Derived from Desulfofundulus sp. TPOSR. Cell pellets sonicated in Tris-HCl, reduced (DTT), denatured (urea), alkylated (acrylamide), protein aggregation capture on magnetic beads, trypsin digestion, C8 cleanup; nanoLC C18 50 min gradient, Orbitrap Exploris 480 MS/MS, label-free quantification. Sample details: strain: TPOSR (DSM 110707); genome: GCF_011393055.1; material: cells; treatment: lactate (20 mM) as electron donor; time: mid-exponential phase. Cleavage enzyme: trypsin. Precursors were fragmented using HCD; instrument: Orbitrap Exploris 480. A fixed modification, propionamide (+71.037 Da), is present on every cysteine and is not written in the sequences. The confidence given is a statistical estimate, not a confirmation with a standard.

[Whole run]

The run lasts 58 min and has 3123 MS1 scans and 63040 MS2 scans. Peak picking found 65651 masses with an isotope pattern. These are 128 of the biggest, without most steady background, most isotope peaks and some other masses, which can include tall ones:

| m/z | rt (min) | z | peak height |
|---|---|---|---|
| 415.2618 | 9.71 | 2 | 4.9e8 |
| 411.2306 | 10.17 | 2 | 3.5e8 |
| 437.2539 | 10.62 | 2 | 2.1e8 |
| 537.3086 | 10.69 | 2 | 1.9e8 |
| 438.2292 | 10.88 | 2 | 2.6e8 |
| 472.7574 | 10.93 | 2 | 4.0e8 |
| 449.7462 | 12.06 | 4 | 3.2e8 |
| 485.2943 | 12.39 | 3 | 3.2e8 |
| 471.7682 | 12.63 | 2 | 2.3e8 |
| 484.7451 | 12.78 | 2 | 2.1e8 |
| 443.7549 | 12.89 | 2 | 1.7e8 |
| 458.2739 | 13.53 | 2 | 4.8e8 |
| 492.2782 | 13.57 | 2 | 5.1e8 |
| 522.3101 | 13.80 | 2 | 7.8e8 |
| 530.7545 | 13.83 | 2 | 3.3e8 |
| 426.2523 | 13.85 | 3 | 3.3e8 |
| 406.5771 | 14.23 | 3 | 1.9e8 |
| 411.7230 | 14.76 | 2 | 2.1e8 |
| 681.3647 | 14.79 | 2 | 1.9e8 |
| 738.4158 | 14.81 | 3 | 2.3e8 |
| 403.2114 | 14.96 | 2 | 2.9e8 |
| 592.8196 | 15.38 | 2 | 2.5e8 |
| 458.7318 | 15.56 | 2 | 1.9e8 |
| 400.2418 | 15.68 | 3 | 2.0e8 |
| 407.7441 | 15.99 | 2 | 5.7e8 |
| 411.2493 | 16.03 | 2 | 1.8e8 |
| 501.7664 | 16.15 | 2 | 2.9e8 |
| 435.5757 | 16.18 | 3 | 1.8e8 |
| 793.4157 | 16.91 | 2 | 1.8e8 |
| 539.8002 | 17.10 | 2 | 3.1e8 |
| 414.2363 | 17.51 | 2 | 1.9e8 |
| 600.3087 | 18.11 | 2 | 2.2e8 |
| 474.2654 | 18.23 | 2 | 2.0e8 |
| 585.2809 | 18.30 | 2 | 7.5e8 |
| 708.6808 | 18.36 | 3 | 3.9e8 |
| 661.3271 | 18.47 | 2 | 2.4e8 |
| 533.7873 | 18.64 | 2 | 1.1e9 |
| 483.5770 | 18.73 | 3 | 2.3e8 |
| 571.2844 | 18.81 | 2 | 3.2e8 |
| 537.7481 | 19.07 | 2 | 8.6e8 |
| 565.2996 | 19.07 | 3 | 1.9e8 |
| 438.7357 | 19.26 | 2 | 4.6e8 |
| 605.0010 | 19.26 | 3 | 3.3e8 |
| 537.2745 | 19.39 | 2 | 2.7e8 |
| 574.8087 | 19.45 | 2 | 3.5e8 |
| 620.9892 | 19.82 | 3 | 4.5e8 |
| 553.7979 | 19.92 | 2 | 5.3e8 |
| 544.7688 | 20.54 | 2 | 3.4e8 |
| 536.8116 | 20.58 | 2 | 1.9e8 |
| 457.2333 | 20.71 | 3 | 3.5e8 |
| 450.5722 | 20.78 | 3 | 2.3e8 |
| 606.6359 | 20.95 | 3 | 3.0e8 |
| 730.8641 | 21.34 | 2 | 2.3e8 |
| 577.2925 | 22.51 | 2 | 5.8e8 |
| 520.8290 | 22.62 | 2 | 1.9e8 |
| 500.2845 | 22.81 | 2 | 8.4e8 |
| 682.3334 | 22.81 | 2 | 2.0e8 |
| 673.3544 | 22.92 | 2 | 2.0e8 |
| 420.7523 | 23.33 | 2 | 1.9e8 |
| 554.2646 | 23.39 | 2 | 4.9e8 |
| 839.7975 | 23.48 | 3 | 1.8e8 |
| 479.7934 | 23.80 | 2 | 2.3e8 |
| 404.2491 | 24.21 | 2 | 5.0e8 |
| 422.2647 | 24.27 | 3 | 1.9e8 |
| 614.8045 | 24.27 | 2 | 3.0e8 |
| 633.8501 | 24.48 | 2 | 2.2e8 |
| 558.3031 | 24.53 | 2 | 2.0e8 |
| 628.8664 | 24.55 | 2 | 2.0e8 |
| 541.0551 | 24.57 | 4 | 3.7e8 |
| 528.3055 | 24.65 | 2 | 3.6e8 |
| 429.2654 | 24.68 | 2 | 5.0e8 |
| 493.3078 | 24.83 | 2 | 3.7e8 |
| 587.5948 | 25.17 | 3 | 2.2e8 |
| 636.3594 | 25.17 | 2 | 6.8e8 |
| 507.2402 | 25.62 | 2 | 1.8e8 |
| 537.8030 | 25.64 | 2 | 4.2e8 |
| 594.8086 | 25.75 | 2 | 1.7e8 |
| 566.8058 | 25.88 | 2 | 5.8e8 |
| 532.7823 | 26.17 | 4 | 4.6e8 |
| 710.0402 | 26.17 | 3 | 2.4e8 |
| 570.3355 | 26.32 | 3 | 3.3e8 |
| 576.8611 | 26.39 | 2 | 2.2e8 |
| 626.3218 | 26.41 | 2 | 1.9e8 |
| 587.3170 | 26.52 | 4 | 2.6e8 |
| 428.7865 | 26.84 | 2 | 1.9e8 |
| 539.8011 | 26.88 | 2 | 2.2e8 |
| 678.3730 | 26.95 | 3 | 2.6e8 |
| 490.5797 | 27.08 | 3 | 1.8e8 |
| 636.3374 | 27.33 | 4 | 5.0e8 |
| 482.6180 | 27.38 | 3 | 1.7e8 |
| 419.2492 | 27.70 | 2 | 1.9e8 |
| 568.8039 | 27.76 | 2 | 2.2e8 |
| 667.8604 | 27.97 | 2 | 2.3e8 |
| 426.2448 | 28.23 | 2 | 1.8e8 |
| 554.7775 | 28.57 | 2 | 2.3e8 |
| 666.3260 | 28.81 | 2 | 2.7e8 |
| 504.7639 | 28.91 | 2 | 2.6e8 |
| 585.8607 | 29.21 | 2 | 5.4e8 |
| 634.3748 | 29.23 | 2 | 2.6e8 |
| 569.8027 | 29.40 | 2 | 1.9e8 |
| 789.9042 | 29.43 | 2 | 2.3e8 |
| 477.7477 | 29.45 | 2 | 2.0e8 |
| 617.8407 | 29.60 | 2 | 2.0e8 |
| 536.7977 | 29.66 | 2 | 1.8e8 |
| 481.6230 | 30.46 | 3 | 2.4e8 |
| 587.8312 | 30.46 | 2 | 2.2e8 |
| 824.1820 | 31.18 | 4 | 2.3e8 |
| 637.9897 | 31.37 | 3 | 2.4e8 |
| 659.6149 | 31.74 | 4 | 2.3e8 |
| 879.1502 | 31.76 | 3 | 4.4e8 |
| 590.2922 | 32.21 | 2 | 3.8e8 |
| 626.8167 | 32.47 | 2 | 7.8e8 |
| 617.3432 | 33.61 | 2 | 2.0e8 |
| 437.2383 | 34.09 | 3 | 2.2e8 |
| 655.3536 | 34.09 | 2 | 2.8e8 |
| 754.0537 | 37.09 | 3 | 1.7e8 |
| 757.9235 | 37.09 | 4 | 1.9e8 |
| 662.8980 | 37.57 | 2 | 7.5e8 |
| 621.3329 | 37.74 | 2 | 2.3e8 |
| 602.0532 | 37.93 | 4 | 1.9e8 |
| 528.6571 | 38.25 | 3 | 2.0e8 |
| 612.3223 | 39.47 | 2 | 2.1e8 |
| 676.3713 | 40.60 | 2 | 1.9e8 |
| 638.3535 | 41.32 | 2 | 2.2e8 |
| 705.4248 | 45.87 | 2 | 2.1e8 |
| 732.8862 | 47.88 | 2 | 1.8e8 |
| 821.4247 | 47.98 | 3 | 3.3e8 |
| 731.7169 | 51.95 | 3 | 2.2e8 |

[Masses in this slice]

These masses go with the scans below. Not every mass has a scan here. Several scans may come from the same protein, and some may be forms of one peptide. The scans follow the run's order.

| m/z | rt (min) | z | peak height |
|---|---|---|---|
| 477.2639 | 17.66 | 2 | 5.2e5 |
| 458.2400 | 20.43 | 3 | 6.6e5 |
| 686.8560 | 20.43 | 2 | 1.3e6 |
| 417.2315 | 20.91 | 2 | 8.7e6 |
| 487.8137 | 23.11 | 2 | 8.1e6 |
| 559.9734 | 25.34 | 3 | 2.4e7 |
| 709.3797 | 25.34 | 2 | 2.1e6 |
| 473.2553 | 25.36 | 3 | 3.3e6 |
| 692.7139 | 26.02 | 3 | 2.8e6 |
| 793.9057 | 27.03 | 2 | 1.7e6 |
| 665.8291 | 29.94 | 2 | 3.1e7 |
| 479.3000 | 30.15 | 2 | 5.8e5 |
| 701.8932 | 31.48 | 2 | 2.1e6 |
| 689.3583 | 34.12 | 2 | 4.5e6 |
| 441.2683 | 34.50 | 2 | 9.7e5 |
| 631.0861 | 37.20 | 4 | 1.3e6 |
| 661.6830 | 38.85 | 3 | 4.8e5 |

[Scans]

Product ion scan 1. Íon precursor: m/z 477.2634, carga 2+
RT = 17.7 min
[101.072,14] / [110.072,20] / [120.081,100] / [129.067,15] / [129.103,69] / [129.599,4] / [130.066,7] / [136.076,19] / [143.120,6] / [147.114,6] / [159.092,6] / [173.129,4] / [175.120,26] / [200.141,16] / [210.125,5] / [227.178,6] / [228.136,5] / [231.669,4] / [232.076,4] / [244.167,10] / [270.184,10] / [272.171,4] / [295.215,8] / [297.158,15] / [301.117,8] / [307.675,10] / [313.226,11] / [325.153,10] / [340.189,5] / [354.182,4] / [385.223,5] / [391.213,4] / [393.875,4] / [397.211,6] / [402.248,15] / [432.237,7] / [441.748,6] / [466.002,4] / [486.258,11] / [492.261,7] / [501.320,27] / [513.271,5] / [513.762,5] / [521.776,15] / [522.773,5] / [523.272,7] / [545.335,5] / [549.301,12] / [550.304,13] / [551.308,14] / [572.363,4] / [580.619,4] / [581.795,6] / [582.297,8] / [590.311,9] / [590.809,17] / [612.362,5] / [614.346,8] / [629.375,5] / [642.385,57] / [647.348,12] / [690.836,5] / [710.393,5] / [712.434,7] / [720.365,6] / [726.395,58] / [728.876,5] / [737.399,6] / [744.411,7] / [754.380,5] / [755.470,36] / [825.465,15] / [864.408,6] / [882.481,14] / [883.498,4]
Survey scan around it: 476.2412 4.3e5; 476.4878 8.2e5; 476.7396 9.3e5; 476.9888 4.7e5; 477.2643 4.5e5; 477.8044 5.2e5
Assignment: AGVD[Dehydrated]GAVNIR - 90%
Source protein: NADPH-dependent glutamate synthase beta chain (SAMN02745219_00786, A0A1M6CWT1, Desulfofundulus thermosubterraneus)
Peaks accounted for: {"a2": 101.07, "b2": 129.07, "y1": 175.12, "a3": 200.14, "b3-H2O": 210.13, "b3": 228.14, "a4": 297.16, "b4": 325.15, "y3-NH3": 385.22, "y3": 402.25, "y9^2+": 441.75, "y4": 501.32, "y5": 572.36, "y6": 629.38, "y7": 726.40, "y8": 825.47, "y9": 882.48}

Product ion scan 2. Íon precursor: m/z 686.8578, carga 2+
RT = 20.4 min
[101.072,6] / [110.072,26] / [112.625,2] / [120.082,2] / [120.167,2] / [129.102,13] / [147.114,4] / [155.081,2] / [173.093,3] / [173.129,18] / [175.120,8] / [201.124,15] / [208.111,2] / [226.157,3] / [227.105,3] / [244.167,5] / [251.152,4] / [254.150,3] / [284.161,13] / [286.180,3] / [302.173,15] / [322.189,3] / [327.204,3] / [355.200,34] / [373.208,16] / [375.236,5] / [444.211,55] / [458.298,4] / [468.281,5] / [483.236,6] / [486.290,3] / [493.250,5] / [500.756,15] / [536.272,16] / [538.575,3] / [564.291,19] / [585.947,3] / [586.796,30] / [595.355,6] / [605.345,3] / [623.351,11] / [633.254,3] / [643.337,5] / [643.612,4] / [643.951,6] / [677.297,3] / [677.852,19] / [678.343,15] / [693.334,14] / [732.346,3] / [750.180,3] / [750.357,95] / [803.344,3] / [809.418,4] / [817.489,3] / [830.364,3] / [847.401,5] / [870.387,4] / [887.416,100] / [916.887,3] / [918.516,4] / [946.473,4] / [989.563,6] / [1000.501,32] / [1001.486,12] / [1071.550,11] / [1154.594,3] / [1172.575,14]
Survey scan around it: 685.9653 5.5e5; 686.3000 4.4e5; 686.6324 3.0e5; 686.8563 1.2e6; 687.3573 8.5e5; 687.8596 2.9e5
Assignment: SLTALHGEAGNFR - 99%
Source protein: NADPH-dependent glutamate synthase beta chain (SAMN02745219_00786, A0A1M6CWT1, Desulfofundulus thermosubterraneus)
Peaks accounted for: {"imm(H)": 110.07, "imm(F)": 120.08, "int. TA-H2O": 155.08, "int. TA": 173.09, "a2": 173.13, "y1": 175.12, "b2": 201.12, "int. LH": 251.15, "b3-H2O": 284.16, "int. LTA": 286.18, "b3": 302.17, "y2": 322.19, "b4-H2O": 355.20, "b4": 373.21, "y8^2+": 444.21, "a5": 458.30, "b5-H2O": 468.28, "b5": 486.29, "y4": 493.25, "y9^2+": 500.76, "y10^2+": 536.27, "y5": 564.29, "y11^2+": 586.80, "a6": 595.36, "b6-H2O": 605.35, "b6": 623.35, "y12^2+": 643.34, "p-H2O^2+": 677.85, "p-NH3^2+": 678.34, "y6": 693.33, "y7-H2O": 732.35, "y7": 750.36, "b8": 809.42, "y8-NH3": 870.39, "y8": 887.42, "y9": 1000.50, "y10": 1071.55, "y11": 1172.58}

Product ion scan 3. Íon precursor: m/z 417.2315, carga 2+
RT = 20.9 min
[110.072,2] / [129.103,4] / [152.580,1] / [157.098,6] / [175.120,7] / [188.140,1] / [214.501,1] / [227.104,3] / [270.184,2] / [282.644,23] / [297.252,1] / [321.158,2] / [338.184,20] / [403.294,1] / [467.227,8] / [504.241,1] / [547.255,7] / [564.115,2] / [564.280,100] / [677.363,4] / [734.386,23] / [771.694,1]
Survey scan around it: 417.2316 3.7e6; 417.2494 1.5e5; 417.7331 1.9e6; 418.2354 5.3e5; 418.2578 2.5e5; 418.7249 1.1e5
Assignment: VGIPEYR - 99%
Source protein: NADPH-dependent glutamate synthase beta chain (SAMN02745219_00786, A0A1M6CWT1, Desulfofundulus thermosubterraneus)
Peaks accounted for: {"a2": 129.10, "b2": 157.10, "y1": 175.12, "int. PE": 227.10, "b3": 270.18, "y4^2+": 282.64, "y2-NH3": 321.16, "y2": 338.18, "y3": 467.23, "y4-NH3": 547.26, "y4": 564.28, "y5": 677.36, "y6": 734.39}

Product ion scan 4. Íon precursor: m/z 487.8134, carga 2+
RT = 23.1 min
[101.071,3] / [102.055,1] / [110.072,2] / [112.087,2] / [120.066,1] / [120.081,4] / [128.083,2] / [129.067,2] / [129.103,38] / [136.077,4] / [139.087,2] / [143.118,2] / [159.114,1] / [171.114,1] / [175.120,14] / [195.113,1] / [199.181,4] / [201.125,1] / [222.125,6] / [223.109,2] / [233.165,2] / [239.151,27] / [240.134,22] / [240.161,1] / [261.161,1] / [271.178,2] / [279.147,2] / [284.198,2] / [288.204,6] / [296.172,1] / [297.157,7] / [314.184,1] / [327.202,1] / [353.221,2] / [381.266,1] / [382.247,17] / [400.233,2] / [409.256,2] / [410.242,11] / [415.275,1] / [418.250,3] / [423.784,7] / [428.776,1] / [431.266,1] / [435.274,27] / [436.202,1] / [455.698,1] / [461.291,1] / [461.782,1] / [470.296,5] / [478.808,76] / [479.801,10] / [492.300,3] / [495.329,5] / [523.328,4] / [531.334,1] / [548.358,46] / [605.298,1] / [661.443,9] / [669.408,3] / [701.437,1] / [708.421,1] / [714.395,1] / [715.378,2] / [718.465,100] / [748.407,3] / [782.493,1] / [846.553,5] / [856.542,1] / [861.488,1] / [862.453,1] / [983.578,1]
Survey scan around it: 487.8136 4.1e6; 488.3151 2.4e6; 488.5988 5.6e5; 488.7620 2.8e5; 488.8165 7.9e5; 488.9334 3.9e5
Assignment: QKGIIFIR - 99%
Source protein: a variant or close relative of NADPH-dependent glutamate synthase beta chain (SAMN02745219_00786, A0A1M6CWT1, Desulfofundulus thermosubterraneus)
Peaks accounted for: {"a1": 101.07, "imm(R-NH3)": 112.09, "imm(F)": 120.08, "int. GI-CO": 143.12, "int. GI": 171.11, "y1": 175.12, "int. IF-CO": 233.17, "b2-H2O": 239.15, "b2-NH3": 240.13, "int. IF": 261.16, "y2-NH3": 271.18, "int. GII": 284.20, "y2": 288.20, "b3-H2O": 296.17, "b3-NH3": 297.16, "b3": 314.18, "b4-H2O": 409.26, "b4-NH3": 410.24, "y7-NH3^2+": 415.28, "y3-NH3": 418.25, "y7^2+": 423.78, "int. GIIF": 431.27, "y3": 435.27, "p-H2O^2+": 478.81, "b5-NH3": 523.33, "y4-NH3": 531.33, "y4": 548.36, "y5": 661.44, "b6-H2O": 669.41, "y6-NH3": 701.44, "y6": 718.47, "b7-H2O": 782.49, "y7": 846.55}

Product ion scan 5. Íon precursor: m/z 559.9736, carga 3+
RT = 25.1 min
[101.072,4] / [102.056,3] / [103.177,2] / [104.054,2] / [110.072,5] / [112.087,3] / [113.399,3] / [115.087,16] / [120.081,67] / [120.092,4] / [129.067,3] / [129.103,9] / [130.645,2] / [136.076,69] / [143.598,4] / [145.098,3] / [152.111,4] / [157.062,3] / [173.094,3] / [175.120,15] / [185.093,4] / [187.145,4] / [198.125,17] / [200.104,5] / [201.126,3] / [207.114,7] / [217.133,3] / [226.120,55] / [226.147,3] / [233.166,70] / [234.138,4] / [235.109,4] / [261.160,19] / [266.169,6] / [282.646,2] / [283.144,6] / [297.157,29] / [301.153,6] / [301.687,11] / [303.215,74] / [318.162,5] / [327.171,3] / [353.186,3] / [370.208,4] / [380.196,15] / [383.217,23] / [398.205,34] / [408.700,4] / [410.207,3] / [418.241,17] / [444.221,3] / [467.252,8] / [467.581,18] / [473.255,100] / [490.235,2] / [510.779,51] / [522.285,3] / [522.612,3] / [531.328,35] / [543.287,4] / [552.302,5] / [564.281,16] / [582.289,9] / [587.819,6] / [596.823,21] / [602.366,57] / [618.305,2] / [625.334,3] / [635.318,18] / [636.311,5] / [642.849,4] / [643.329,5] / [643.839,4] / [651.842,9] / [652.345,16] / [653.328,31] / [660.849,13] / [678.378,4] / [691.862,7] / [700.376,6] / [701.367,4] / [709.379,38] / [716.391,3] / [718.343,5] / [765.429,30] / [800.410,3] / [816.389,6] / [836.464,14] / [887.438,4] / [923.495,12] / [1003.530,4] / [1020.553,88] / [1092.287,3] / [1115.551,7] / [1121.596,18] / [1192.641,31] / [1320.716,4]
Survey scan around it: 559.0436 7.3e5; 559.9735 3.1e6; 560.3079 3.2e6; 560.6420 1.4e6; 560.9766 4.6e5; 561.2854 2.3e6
Assignment: LFPQATPSAYAIDKR - 99%
Source protein: NADPH-dependent glutamate synthase beta chain (SAMN02745219_00786, A0A1M6CWT1, Desulfofundulus thermosubterraneus)
Peaks accounted for: {"imm(Q)": 101.07, "imm(R-NH3)": 112.09, "imm(F)": 120.08, "imm(Y)": 136.08, "y2-NH3^2+": 143.60, "int. AT-CO": 145.10, "y2^2+": 152.11, "int. AT": 173.09, "y1": 175.12, "int. PS": 185.09, "int. PQ-CO": 198.13, "int. QA": 200.10, "int. AY-CO": 207.11, "int. PQ": 226.12, "a2": 233.17, "int. AY": 235.11, "b2": 261.16, "y4^2+": 266.17, "int. QAT-H2O": 283.14, "int. PQA": 297.16, "int. QAT": 301.15, "y5^2+": 301.69, "y2": 303.22, "y6^2+": 383.22, "int. PQAT": 398.21, "y3": 418.24, "y13^3+": 473.26, "int. PSAYA": 490.24, "y9^2+": 510.78, "y4": 531.33, "y10-H2O^2+": 552.30, "int. PQATPS": 582.29, "y11-H2O^2+": 587.82, "y11^2+": 596.82, "y5": 602.37, "y12-H2O^2+": 651.84, "y12-NH3^2+": 652.35, "y12^2+": 660.85, "y13-H2O^2+": 700.38, "y13^2+": 709.38, "y6": 765.43, "y7": 836.46, "y8": 923.50, "y9-NH3": 1003.53, "y9": 1020.55, "y10": 1121.60, "y11": 1192.64, "y12": 1320.72}

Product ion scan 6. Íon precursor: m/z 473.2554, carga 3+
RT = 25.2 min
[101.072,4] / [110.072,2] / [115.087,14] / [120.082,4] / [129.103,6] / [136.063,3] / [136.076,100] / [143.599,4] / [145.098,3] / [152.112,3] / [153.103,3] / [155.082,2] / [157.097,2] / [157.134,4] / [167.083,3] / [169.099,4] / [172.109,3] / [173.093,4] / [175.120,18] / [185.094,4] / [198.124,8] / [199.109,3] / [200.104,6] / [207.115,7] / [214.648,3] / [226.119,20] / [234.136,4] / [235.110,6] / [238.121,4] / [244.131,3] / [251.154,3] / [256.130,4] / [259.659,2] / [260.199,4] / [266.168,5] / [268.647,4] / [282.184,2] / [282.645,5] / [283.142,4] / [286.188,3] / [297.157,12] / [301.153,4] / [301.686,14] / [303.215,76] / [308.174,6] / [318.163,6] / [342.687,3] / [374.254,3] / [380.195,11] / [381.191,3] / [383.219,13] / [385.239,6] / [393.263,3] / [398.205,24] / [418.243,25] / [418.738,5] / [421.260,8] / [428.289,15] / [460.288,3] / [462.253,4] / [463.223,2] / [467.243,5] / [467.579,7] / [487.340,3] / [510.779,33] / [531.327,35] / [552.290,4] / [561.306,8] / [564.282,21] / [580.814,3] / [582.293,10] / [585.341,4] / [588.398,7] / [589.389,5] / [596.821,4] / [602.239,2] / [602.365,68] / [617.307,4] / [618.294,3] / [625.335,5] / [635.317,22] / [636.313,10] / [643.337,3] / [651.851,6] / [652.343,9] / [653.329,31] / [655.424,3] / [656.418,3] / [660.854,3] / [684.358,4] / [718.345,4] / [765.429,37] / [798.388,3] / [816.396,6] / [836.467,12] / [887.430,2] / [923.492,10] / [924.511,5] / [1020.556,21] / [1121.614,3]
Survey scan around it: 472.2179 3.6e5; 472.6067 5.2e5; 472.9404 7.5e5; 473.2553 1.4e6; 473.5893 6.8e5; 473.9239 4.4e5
Against scan 5, this peptide measures about 260.15 Da lighter. The two peak together, so the shorter may have broken off the longer in the ion source. Shared peaks include that scan's y6, y6^2+, y7, y8, y9, y9^2+, y11^2+ and y12^2+.
Assignment: PQATPSAYAIDKR - 99%
Source protein: NADPH-dependent glutamate synthase beta chain (SAMN02745219_00786, A0A1M6CWT1, Desulfofundulus thermosubterraneus)
Peaks accounted for: {"imm(Q)": 101.07, "imm(Y)": 136.08, "y2-NH3^2+": 143.60, "int. AT-CO": 145.10, "y2^2+": 152.11, "int. AT-H2O": 155.08, "int. PS-CO": 157.10, "int. PS-H2O": 167.08, "int. QA-CO": 172.11, "int. AT": 173.09, "y1": 175.12, "int. PS": 185.09, "a2": 198.12, "int. TP": 199.11, "int. QA": 200.10, "int. AY-CO": 207.12, "b2": 226.12, "int. AY": 235.11, "int. PSA-H2O": 238.12, "int. DK": 244.13, "int. PSA": 256.13, "y4^2+": 266.17, "int. QAT-H2O": 283.14, "y2-NH3": 286.19, "b3": 297.16, "int. QAT": 301.15, "y5^2+": 301.69, "y2": 303.22, "b4-H2O": 380.20, "y6^2+": 383.22, "b4": 398.21, "y3": 418.24, "y7^2+": 418.74, "y8^2+": 462.25, "int. YAID": 463.22, "p-NH3^3+": 467.58, "y9^2+": 510.78, "y4": 531.33, "y10^2+": 561.31, "b6-H2O": 564.28, "b6": 582.29, "y5-NH3": 585.34, "y11^2+": 596.82, "y5": 602.37, "a7": 625.34, "b7-H2O": 635.32, "y12-H2O^2+": 651.85, "y12-NH3^2+": 652.34, "b7": 653.33, "y12^2+": 660.85, "y6": 765.43, "b8-H2O": 798.39, "b8": 816.40, "y7": 836.47, "b9": 887.43, "y8": 923.49, "y9": 1020.56}

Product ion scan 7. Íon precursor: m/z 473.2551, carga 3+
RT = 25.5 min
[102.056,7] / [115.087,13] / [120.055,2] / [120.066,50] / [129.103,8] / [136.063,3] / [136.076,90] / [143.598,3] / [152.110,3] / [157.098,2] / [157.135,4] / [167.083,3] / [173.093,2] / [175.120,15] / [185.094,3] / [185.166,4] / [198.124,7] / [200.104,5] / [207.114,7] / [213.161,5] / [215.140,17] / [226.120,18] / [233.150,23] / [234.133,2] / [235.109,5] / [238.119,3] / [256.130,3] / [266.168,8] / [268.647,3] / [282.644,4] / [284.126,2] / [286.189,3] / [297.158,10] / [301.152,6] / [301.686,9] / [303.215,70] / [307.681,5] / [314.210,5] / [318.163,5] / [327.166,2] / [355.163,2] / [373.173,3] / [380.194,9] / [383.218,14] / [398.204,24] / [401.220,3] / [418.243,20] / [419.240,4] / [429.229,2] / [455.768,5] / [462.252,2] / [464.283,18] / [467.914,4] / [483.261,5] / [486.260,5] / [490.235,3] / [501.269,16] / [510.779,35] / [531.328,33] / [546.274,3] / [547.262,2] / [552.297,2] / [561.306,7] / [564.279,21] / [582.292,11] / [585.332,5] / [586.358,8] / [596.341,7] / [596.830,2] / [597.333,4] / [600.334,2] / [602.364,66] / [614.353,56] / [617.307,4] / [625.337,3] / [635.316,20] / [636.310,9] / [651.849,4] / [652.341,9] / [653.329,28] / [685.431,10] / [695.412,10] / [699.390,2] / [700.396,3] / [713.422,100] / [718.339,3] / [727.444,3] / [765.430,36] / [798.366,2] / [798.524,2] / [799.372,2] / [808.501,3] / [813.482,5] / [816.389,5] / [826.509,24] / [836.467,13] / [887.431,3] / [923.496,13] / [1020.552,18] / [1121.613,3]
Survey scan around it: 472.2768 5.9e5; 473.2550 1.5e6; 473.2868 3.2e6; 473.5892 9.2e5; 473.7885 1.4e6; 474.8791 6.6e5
The same precursor as scan 6 and at about the same time. Shared peaks include scan 6's y6, y6^2+, y7, y8, y8^2+, y9, y9^2+ and y10^2+.
Assignment: PQATPSAYAIDKR - 99%
Source protein: NADPH-dependent glutamate synthase beta chain (SAMN02745219_00786, A0A1M6CWT1, Desulfofundulus thermosubterraneus)
Peaks accounted for: {"imm(Y)": 136.08, "y2-NH3^2+": 143.60, "y2^2+": 152.11, "int. PS-CO": 157.10, "int. PS-H2O": 167.08, "int. AT": 173.09, "y1": 175.12, "int. PS": 185.09, "a2": 198.12, "int. QA": 200.10, "int. AY-CO": 207.11, "b2": 226.12, "int. AY": 235.11, "int. PSA-H2O": 238.12, "int. PSA": 256.13, "y4^2+": 266.17, "y2-NH3": 286.19, "b3": 297.16, "int. QAT": 301.15, "y5^2+": 301.69, "y2": 303.22, "b4-H2O": 380.19, "y6^2+": 383.22, "b4": 398.20, "y3-NH3": 401.22, "y3": 418.24, "y8^2+": 462.25, "int. PSAYA": 490.24, "y9^2+": 510.78, "y4": 531.33, "y10-H2O^2+": 552.30, "y10^2+": 561.31, "b6-H2O": 564.28, "b6": 582.29, "y5": 602.36, "a7": 625.34, "b7-H2O": 635.32, "y12-H2O^2+": 651.85, "y12-NH3^2+": 652.34, "b7": 653.33, "y6": 765.43, "b8-NH3": 799.37, "b8": 816.39, "y7": 836.47, "b9": 887.43, "y8": 923.50, "y9": 1020.55}

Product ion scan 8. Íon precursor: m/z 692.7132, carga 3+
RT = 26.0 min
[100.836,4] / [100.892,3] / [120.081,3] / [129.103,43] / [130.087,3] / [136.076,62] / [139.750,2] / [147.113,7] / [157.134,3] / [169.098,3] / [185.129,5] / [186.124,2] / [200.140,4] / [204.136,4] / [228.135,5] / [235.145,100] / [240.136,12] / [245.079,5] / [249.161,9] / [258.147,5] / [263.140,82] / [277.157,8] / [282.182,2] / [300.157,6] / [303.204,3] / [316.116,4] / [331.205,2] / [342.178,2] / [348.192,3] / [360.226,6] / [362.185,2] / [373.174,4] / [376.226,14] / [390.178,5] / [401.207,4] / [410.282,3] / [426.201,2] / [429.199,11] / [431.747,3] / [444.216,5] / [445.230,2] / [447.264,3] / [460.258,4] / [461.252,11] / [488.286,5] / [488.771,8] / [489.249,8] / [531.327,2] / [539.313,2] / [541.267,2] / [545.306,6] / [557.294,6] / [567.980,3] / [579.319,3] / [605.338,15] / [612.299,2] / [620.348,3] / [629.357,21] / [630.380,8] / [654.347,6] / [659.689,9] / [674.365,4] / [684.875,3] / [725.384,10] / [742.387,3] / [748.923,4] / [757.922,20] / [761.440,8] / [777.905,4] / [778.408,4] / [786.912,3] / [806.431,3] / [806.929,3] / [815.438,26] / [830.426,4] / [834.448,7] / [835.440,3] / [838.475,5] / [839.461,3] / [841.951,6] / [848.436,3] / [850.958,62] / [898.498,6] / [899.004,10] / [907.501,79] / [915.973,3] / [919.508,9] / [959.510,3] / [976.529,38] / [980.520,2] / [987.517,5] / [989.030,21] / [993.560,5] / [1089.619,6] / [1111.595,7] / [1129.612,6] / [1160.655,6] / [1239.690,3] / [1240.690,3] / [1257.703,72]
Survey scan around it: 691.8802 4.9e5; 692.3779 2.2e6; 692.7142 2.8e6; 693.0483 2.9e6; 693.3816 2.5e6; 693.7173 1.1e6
Assignment: VYLVDEKS[Dehydrated]AIGGTMVRLDK - 35%; VYLVD[Dehydrated]EKSAIGGTMVRLDK - 30%; VYLVDE[Dehydrated]KSAIGGTMVRLDK - 25%
Source protein: NADPH-dependent glutamate synthase beta chain (SAMN02745219_00786, A0A1M6CWT1, Desulfofundulus thermosubterraneus)
Fragments explained for the leading candidate: {"y1-H2O": 129.10, "y1-NH3": 130.09, "imm(Y)": 136.08, "y1": 147.11, "int. AI-CO": 157.13, "int. AI": 185.13, "int. IGG": 228.14, "a2": 235.15, "int. EK-H2O": 240.14, "int. DE": 245.08, "int. YL-CO": 249.16, "int. EK": 258.15, "b2": 263.14, "int. YL": 277.16, "int. DEK": 373.17, "b3": 376.23, "y7^2+": 431.75, "y8^2+": 460.26, "y9^2+": 488.77, "y4": 531.33, "y10^2+": 545.31, "b11^2+": 579.32, "y17^3+": 605.34, "y18^3+": 659.69, "y6": 761.44, "b7-NH3": 830.43, "y16-H2O^2+": 841.95, "y16^2+": 850.96, "y17-H2O^2+": 898.50, "b17-H2O^2+": 899.00, "y17^2+": 907.50, "y8": 919.51, "y9-NH3": 959.51, "y9": 976.53, "y18-NH3^2+": 980.52, "b9": 987.52, "y18^2+": 989.03, "y10": 1089.62, "y11": 1160.66}

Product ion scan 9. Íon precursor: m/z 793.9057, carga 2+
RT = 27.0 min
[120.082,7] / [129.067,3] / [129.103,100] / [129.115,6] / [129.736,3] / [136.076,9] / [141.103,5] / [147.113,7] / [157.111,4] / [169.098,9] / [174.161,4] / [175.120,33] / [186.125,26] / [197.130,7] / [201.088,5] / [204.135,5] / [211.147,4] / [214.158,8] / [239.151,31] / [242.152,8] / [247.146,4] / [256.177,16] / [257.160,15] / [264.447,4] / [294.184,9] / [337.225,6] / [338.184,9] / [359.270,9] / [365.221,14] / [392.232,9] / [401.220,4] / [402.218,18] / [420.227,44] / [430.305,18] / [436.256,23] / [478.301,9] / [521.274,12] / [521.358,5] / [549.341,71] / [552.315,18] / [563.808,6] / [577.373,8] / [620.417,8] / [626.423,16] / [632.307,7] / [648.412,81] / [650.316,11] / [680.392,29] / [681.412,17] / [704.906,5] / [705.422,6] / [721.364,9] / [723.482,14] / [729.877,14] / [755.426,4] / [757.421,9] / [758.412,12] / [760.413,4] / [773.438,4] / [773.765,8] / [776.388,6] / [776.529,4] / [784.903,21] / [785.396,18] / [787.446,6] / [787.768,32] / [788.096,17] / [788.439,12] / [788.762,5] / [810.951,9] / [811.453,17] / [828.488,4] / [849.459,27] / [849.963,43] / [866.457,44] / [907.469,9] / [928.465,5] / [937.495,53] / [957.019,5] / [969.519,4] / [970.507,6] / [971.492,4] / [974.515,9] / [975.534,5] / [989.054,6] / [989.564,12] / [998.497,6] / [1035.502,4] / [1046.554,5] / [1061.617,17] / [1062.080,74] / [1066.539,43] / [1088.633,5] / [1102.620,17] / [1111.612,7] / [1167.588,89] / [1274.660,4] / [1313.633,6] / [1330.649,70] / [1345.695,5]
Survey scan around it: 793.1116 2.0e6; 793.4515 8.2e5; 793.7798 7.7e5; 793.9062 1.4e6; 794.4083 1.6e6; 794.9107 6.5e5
Assignment: AGKYTEAWQTIYR - 99%
Source protein: NADPH-dependent glutamate synthase beta chain (SAMN02745219_00786, A0A1M6CWT1, Desulfofundulus thermosubterraneus)
Peaks accounted for: {"b2": 129.07, "imm(R)": 129.12, "imm(Y)": 136.08, "y1-H2O": 157.11, "y1": 175.12, "b3-H2O": 239.15, "b3": 257.16, "y2": 338.18, "a4": 392.23, "b4-H2O": 402.22, "b4": 420.23, "b5": 521.27, "y4": 552.32, "b6-H2O": 632.31, "b6": 650.32, "b7": 721.36, "y11^2+": 729.88, "p-H2O^2+": 784.90, "p-NH3^2+": 785.40, "y6": 866.46, "y7": 937.50, "b9": 1035.50, "y8": 1066.54, "y9": 1167.59, "y10-NH3": 1313.63, "y10": 1330.65}

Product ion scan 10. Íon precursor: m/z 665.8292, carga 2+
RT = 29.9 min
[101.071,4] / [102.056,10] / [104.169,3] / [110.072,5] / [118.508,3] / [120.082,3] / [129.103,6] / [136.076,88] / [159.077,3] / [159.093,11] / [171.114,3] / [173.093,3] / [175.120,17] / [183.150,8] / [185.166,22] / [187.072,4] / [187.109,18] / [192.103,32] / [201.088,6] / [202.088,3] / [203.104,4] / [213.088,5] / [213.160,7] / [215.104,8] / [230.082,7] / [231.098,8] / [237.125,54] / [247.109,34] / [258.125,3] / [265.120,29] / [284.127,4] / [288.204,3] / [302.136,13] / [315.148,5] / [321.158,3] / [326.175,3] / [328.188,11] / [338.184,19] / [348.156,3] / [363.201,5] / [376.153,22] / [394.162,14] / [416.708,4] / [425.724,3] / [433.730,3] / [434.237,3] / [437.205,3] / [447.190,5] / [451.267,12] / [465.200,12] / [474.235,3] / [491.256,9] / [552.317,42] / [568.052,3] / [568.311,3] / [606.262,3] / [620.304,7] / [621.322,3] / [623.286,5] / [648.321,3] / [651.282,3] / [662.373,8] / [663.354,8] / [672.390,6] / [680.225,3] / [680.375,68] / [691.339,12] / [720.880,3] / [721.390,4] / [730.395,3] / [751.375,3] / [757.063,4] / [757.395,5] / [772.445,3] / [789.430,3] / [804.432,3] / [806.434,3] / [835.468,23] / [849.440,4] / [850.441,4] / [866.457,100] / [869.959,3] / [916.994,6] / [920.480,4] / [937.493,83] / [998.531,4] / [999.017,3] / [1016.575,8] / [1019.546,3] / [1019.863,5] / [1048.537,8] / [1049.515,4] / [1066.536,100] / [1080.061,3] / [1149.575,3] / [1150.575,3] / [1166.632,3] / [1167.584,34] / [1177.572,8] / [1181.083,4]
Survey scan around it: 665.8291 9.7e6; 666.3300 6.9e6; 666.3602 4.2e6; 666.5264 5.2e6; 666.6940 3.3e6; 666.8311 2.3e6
Compared with scan 9, this peptide measures about 256.15 Da lighter. Recurring here: scan 9's y1, y2, y4, y6, y7, y8 and y9. Moved by the same mass: scan 9's b5 to 265.12 (b2 here), b6 to 394.16 (b3 here), b7 to 465.20 (b4 here).
Assignment: YTEAWQTIYR - 99%
Source protein: NADPH-dependent glutamate synthase beta chain (SAMN02745219_00786, A0A1M6CWT1, Desulfofundulus thermosubterraneus)
Peaks accounted for: {"imm(Q)": 101.07, "imm(E)": 102.06, "imm(Y)": 136.08, "imm(W)": 159.09, "int. EA-CO": 173.09, "y1": 175.12, "int. EA": 201.09, "int. TE-CO": 203.10, "int. TE-H2O": 213.09, "int. TE": 231.10, "a2": 237.13, "b2-H2O": 247.11, "int. AW": 258.13, "b2": 265.12, "int. TEA-H2O": 284.13, "int. TEA": 302.14, "int. WQ": 315.15, "y2-NH3": 321.16, "y2": 338.18, "b3-H2O": 376.15, "b3": 394.16, "y6^2+": 433.73, "y3-NH3": 434.24, "a4": 437.21, "b4-H2O": 447.19, "y3": 451.27, "b4": 465.20, "y4": 552.32, "a5": 623.29, "b5": 651.28, "y5-NH3": 663.35, "y5": 680.38, "y6": 866.46, "y7": 937.49, "y8-NH3": 1049.52, "y8": 1066.54, "y9-H2O": 1149.58, "y9-H2O M+1": 1150.58, "y9": 1167.58}

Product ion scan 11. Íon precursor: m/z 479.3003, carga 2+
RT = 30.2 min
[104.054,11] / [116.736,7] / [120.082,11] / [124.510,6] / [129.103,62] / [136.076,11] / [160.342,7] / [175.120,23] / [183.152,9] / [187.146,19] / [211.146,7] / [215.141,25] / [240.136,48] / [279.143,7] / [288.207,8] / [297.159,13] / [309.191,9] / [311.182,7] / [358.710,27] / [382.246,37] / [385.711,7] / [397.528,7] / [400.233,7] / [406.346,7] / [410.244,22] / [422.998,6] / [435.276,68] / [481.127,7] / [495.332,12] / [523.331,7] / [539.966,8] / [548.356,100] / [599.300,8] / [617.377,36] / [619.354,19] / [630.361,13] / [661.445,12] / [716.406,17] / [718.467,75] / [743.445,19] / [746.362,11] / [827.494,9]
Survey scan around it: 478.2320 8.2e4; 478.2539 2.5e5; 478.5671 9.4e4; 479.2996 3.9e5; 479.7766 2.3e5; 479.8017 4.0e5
Compared with scan 4, this peptide measures about 17.03 Da lighter. Shared peaks include that scan's y1, y2, y3, y4, y5 and y6. Shifted by that mass: that scan's b3 to 297.16.
Assignment: [Gln->pyro-Glu]-QKGIIFIR - 99%
Source protein: a variant or close relative of NADPH-dependent glutamate synthase beta chain (SAMN02745219_00786, A0A1M6CWT1, Desulfofundulus thermosubterraneus)
Peaks accounted for: {"imm(F)": 120.08, "y1": 175.12, "b2": 240.14, "b3-H2O": 279.14, "y2": 288.21, "b3": 297.16, "a4": 382.25, "b4": 410.24, "y3": 435.28, "a5": 495.33, "b5": 523.33, "y4": 548.36, "y5": 661.45, "y6": 718.47}

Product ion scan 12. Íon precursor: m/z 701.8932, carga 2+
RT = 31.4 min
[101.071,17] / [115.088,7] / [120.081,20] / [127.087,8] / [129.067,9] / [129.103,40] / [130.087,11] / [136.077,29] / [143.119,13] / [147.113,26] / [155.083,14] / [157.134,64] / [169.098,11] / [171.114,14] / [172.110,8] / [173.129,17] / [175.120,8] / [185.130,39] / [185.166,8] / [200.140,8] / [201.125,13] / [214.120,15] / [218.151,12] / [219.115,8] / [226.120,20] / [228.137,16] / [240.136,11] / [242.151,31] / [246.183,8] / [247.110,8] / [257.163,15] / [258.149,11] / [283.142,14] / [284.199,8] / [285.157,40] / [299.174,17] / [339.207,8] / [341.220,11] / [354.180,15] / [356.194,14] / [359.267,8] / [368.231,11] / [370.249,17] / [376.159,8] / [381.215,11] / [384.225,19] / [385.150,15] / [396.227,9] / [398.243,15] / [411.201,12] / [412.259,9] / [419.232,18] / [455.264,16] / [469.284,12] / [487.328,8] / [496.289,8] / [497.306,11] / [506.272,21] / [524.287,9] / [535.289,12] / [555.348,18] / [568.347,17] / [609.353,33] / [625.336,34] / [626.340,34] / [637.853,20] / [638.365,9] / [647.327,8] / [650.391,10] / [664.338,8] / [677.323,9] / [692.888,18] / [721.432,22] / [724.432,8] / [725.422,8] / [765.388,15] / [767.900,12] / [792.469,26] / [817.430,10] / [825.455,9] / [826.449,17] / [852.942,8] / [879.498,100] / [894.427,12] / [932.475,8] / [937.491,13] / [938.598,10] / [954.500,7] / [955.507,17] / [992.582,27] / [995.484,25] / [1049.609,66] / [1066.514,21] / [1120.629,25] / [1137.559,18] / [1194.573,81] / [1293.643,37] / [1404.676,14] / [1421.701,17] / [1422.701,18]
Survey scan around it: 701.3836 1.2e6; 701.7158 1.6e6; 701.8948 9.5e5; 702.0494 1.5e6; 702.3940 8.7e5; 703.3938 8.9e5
Assignment: GAGPAGLSAAYQLVK - 99%
Source protein: NADPH-dependent glutamate synthase beta chain (SAMN02745219_00786, A0A1M6CWT1, Desulfofundulus thermosubterraneus)
Peaks accounted for: {"a2": 101.07, "b2": 129.07, "y1-H2O": 129.10, "y1-NH3": 130.09, "imm(Y)": 136.08, "y1": 147.11, "int. AGP": 226.12, "int. GLS-H2O": 240.14, "int. AGL": 242.15, "y2": 246.18, "int. GLS": 258.15, "b4": 283.14, "int. PAGL": 339.21, "int. QLV": 341.22, "b5": 354.18, "y3": 359.27, "b6": 411.20, "y4": 487.33, "a7": 496.29, "b7-H2O": 506.27, "b7": 524.29, "y12^2+": 609.35, "y5": 650.39, "b9-H2O": 664.34, "p-H2O^2+": 692.89, "y6": 721.43, "y7": 792.47, "y8": 879.50, "y9": 992.58, "y10": 1049.61}

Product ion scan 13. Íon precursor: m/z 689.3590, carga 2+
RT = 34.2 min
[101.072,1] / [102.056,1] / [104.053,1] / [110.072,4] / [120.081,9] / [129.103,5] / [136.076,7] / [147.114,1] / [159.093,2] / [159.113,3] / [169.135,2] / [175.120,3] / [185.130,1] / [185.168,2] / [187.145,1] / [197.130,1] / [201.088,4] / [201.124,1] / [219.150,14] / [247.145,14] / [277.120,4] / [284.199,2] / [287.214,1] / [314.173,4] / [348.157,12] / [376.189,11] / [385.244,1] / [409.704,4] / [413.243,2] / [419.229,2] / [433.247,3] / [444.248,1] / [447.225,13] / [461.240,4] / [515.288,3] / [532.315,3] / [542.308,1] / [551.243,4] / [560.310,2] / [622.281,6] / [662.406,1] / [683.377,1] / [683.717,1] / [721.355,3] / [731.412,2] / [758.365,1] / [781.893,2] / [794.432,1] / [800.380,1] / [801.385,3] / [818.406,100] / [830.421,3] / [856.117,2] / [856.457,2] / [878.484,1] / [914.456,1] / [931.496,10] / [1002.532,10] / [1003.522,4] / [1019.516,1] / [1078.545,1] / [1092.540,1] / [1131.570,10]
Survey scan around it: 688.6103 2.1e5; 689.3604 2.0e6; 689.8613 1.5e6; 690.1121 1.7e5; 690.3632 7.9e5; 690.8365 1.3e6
Assignment: VFEALPVAGGMMR - 99%
Source protein: NADPH-dependent glutamate synthase beta chain (SAMN02745219_00786, A0A1M6CWT1, Desulfofundulus thermosubterraneus)
Peaks accounted for: {"imm(E)": 102.06, "imm(M)": 104.05, "imm(F)": 120.08, "int. PV-CO": 169.14, "y1": 175.12, "int. AL": 185.13, "int. PV": 197.13, "int. EA": 201.09, "a2": 219.15, "b2": 247.15, "int. FE": 277.12, "int. EAL": 314.17, "int. FEA": 348.16, "b3": 376.19, "y8^2+": 409.70, "a4": 419.23, "b4": 447.23, "int. FEAL": 461.24, "a5": 532.32, "b5-H2O": 542.31, "y5": 551.24, "b5": 560.31, "y6": 622.28, "y7": 721.36, "y8-NH3": 801.39, "y8": 818.41, "y9-NH3": 914.46, "y9": 931.50, "y10": 1002.53, "y11": 1131.57}

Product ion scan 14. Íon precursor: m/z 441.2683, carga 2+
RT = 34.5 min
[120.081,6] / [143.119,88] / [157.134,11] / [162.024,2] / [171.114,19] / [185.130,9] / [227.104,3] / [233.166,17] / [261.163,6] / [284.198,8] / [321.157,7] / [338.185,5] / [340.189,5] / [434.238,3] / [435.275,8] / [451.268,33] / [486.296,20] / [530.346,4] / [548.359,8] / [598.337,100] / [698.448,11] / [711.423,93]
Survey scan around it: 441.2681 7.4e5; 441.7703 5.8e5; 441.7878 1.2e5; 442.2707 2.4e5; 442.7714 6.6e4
Assignment: GIIFIRY - 95%
Source protein: a variant or close relative of NADPH-dependent glutamate synthase beta chain (SAMN02745219_00786, A0A1M6CWT1, Desulfofundulus thermosubterraneus)
Peaks accounted for: {"imm(F)": 120.08, "a2": 143.12, "b2": 171.11, "int. IF-CO": 233.17, "int. IF": 261.16, "b3": 284.20, "y2-NH3": 321.16, "y2": 338.19, "y3-NH3": 434.24, "y3": 451.27, "int. IFIR": 530.35, "y4": 598.34, "y5": 711.42}

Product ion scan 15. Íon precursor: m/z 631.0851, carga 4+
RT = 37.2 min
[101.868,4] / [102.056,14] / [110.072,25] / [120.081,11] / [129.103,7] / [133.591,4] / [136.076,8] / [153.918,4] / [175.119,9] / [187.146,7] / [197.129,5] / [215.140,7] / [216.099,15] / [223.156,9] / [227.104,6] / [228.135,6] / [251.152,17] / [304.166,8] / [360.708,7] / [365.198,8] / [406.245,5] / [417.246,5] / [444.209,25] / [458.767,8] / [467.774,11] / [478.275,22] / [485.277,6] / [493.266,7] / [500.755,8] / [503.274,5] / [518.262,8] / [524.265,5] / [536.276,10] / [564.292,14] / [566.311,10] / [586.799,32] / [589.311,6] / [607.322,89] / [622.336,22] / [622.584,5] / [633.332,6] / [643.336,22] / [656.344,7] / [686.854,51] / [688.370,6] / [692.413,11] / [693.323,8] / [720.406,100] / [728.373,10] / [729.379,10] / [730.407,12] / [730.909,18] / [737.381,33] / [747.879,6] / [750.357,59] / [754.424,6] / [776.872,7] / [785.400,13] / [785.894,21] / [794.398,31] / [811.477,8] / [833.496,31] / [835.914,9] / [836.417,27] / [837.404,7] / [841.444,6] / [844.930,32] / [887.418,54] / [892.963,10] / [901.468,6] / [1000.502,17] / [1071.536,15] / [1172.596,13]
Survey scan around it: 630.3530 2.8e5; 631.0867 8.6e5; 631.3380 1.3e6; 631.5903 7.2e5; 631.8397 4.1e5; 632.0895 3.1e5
Against scan 2, this peptide measures about 1148.61 Da heavier. Shared peaks include scan 2's y8^2+, y9, y9^2+, y10, y10^2+, y11, y11^2+ and y12^2+.
Assignment: HLNIEILTNTSLTALHGEAGNFR - 99%
Source protein: NADPH-dependent glutamate synthase beta chain (SAMN02745219_00786, A0A1M6CWT1, Desulfofundulus thermosubterraneus)
Peaks accounted for: {"imm(E)": 102.06, "imm(H)": 110.07, "imm(F)": 120.08, "y1": 175.12, "int. LT-CO": 187.15, "int. LT-H2O": 197.13, "int. LT": 215.14, "int. TN": 216.10, "a2": 223.16, "int. LN": 228.14, "b2": 251.15, "b5^2+": 304.17, "b6^2+": 360.71, "b3": 365.20, "b7^2+": 417.25, "y8^2+": 444.21, "b8-H2O^2+": 458.77, "b8^2+": 467.77, "b4": 478.28, "y9^2+": 500.76, "y10^2+": 536.28, "y5": 564.29, "b10-H2O^2+": 566.31, "y11^2+": 586.80, "b5-H2O": 589.31, "b5": 607.32, "y12^2+": 643.34, "y13^2+": 686.85, "a6": 692.41, "y6": 693.32, "b6": 720.41, "y14-H2O^2+": 728.37, "y14^2+": 737.38, "y7": 750.36, "y15-H2O^2+": 785.40, "y15-NH3^2+": 785.89, "y15^2+": 794.40, "b7": 833.50, "y16-H2O^2+": 835.91, "y16-NH3^2+": 836.42, "y16^2+": 844.93, "y8": 887.42, "y17-NH3^2+": 892.96, "y17^2+": 901.47, "y9": 1000.50, "y10": 1071.54, "y11": 1172.60}

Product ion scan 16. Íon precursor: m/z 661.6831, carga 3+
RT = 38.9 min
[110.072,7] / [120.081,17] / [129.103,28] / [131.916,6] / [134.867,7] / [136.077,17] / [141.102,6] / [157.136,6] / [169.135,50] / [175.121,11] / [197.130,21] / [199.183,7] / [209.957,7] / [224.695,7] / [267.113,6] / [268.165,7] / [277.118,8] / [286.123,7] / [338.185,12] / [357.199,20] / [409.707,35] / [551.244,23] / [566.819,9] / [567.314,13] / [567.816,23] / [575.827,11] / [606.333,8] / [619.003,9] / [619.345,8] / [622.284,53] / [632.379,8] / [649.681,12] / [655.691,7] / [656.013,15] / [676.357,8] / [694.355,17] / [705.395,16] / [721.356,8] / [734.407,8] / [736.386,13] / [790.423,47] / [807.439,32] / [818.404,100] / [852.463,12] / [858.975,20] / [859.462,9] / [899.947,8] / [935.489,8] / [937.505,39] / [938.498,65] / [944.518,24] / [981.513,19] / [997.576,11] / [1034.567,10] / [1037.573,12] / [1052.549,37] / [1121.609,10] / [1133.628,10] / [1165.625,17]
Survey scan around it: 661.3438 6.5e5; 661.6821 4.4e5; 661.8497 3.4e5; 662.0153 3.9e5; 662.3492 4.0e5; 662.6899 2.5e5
Against scan 13, the neutral mass is about 605.32 Da heavier. Recurring here: that scan's y1, y5, y6, y7, y8 and y8^2+. Moved by the same mass: scan 13's b2 to 852.46 (b8 here), b3 to 981.51 (b9 here), b4 to 1052.55 (b10 here), b5 to 1165.63 (b11 here).
Assignment: KGYGVTVFEALPVAGGMMR - 99%
Source protein: NADPH-dependent glutamate synthase beta chain (SAMN02745219_00786, A0A1M6CWT1, Desulfofundulus thermosubterraneus)
Peaks accounted for: {"imm(F)": 120.08, "imm(Y)": 136.08, "y1": 175.12, "y8^2+": 409.71, "y5": 551.24, "b6": 606.33, "y6": 622.28, "p-H2O^3+": 655.69, "p-NH3^3+": 656.01, "b7": 705.40, "y7": 721.36, "y8": 818.40, "b8": 852.46, "b9": 981.51, "b10": 1052.55, "b11": 1165.63}

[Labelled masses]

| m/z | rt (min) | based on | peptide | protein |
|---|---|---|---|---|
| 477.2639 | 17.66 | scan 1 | AGVD[Dehydrated]GAVNIR | NADPH-dependent glutamate synthase beta chain (A0A1M6CWT1) |
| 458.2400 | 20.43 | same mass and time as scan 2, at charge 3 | SLTALHGEAGNFR | NADPH-dependent glutamate synthase beta chain (A0A1M6CWT1) |
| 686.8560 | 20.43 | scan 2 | SLTALHGEAGNFR | NADPH-dependent glutamate synthase beta chain (A0A1M6CWT1) |
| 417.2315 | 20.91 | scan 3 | VGIPEYR | NADPH-dependent glutamate synthase beta chain (A0A1M6CWT1) |
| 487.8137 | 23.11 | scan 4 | QKGIIFIR | a variant or close relative of NADPH-dependent glutamate synthase beta chain (A0A1M6CWT1) |
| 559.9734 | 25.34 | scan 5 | LFPQATPSAYAIDKR | NADPH-dependent glutamate synthase beta chain (A0A1M6CWT1) |
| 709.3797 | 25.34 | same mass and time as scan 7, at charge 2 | PQATPSAYAIDKR | NADPH-dependent glutamate synthase beta chain (A0A1M6CWT1) |
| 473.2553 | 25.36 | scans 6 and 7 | PQATPSAYAIDKR | NADPH-dependent glutamate synthase beta chain (A0A1M6CWT1) |
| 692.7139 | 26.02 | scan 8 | VYLVDEKS[Dehydrated]AIGGTMVRLDK (site uncertain) | NADPH-dependent glutamate synthase beta chain (A0A1M6CWT1) |
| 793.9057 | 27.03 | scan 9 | AGKYTEAWQTIYR | NADPH-dependent glutamate synthase beta chain (A0A1M6CWT1) |
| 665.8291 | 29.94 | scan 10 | YTEAWQTIYR | NADPH-dependent glutamate synthase beta chain (A0A1M6CWT1) |
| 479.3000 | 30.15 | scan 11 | [Gln->pyro-Glu]-QKGIIFIR | a variant or close relative of NADPH-dependent glutamate synthase beta chain (A0A1M6CWT1) |
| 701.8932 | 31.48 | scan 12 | GAGPAGLSAAYQLVK | NADPH-dependent glutamate synthase beta chain (A0A1M6CWT1) |
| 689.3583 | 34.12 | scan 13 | VFEALPVAGGMMR | NADPH-dependent glutamate synthase beta chain (A0A1M6CWT1) |
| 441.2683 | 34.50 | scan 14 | GIIFIRY | a variant or close relative of NADPH-dependent glutamate synthase beta chain (A0A1M6CWT1) |
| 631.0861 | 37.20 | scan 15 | HLNIEILTNTSLTALHGEAGNFR | NADPH-dependent glutamate synthase beta chain (A0A1M6CWT1) |
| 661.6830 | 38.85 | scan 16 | KGYGVTVFEALPVAGGMMR | NADPH-dependent glutamate synthase beta chain (A0A1M6CWT1) |

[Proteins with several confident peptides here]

- Scans 1, 2, 3, 4, 5, 6, 7, 8, 9, 10, 11, 12, 13, 14, 15 and 16: 14 peptides of NADPH-dependent glutamate synthase beta chain (SAMN02745219_00786, A0A1M6CWT1, Desulfofundulus thermosubterraneus) or of its close relatives.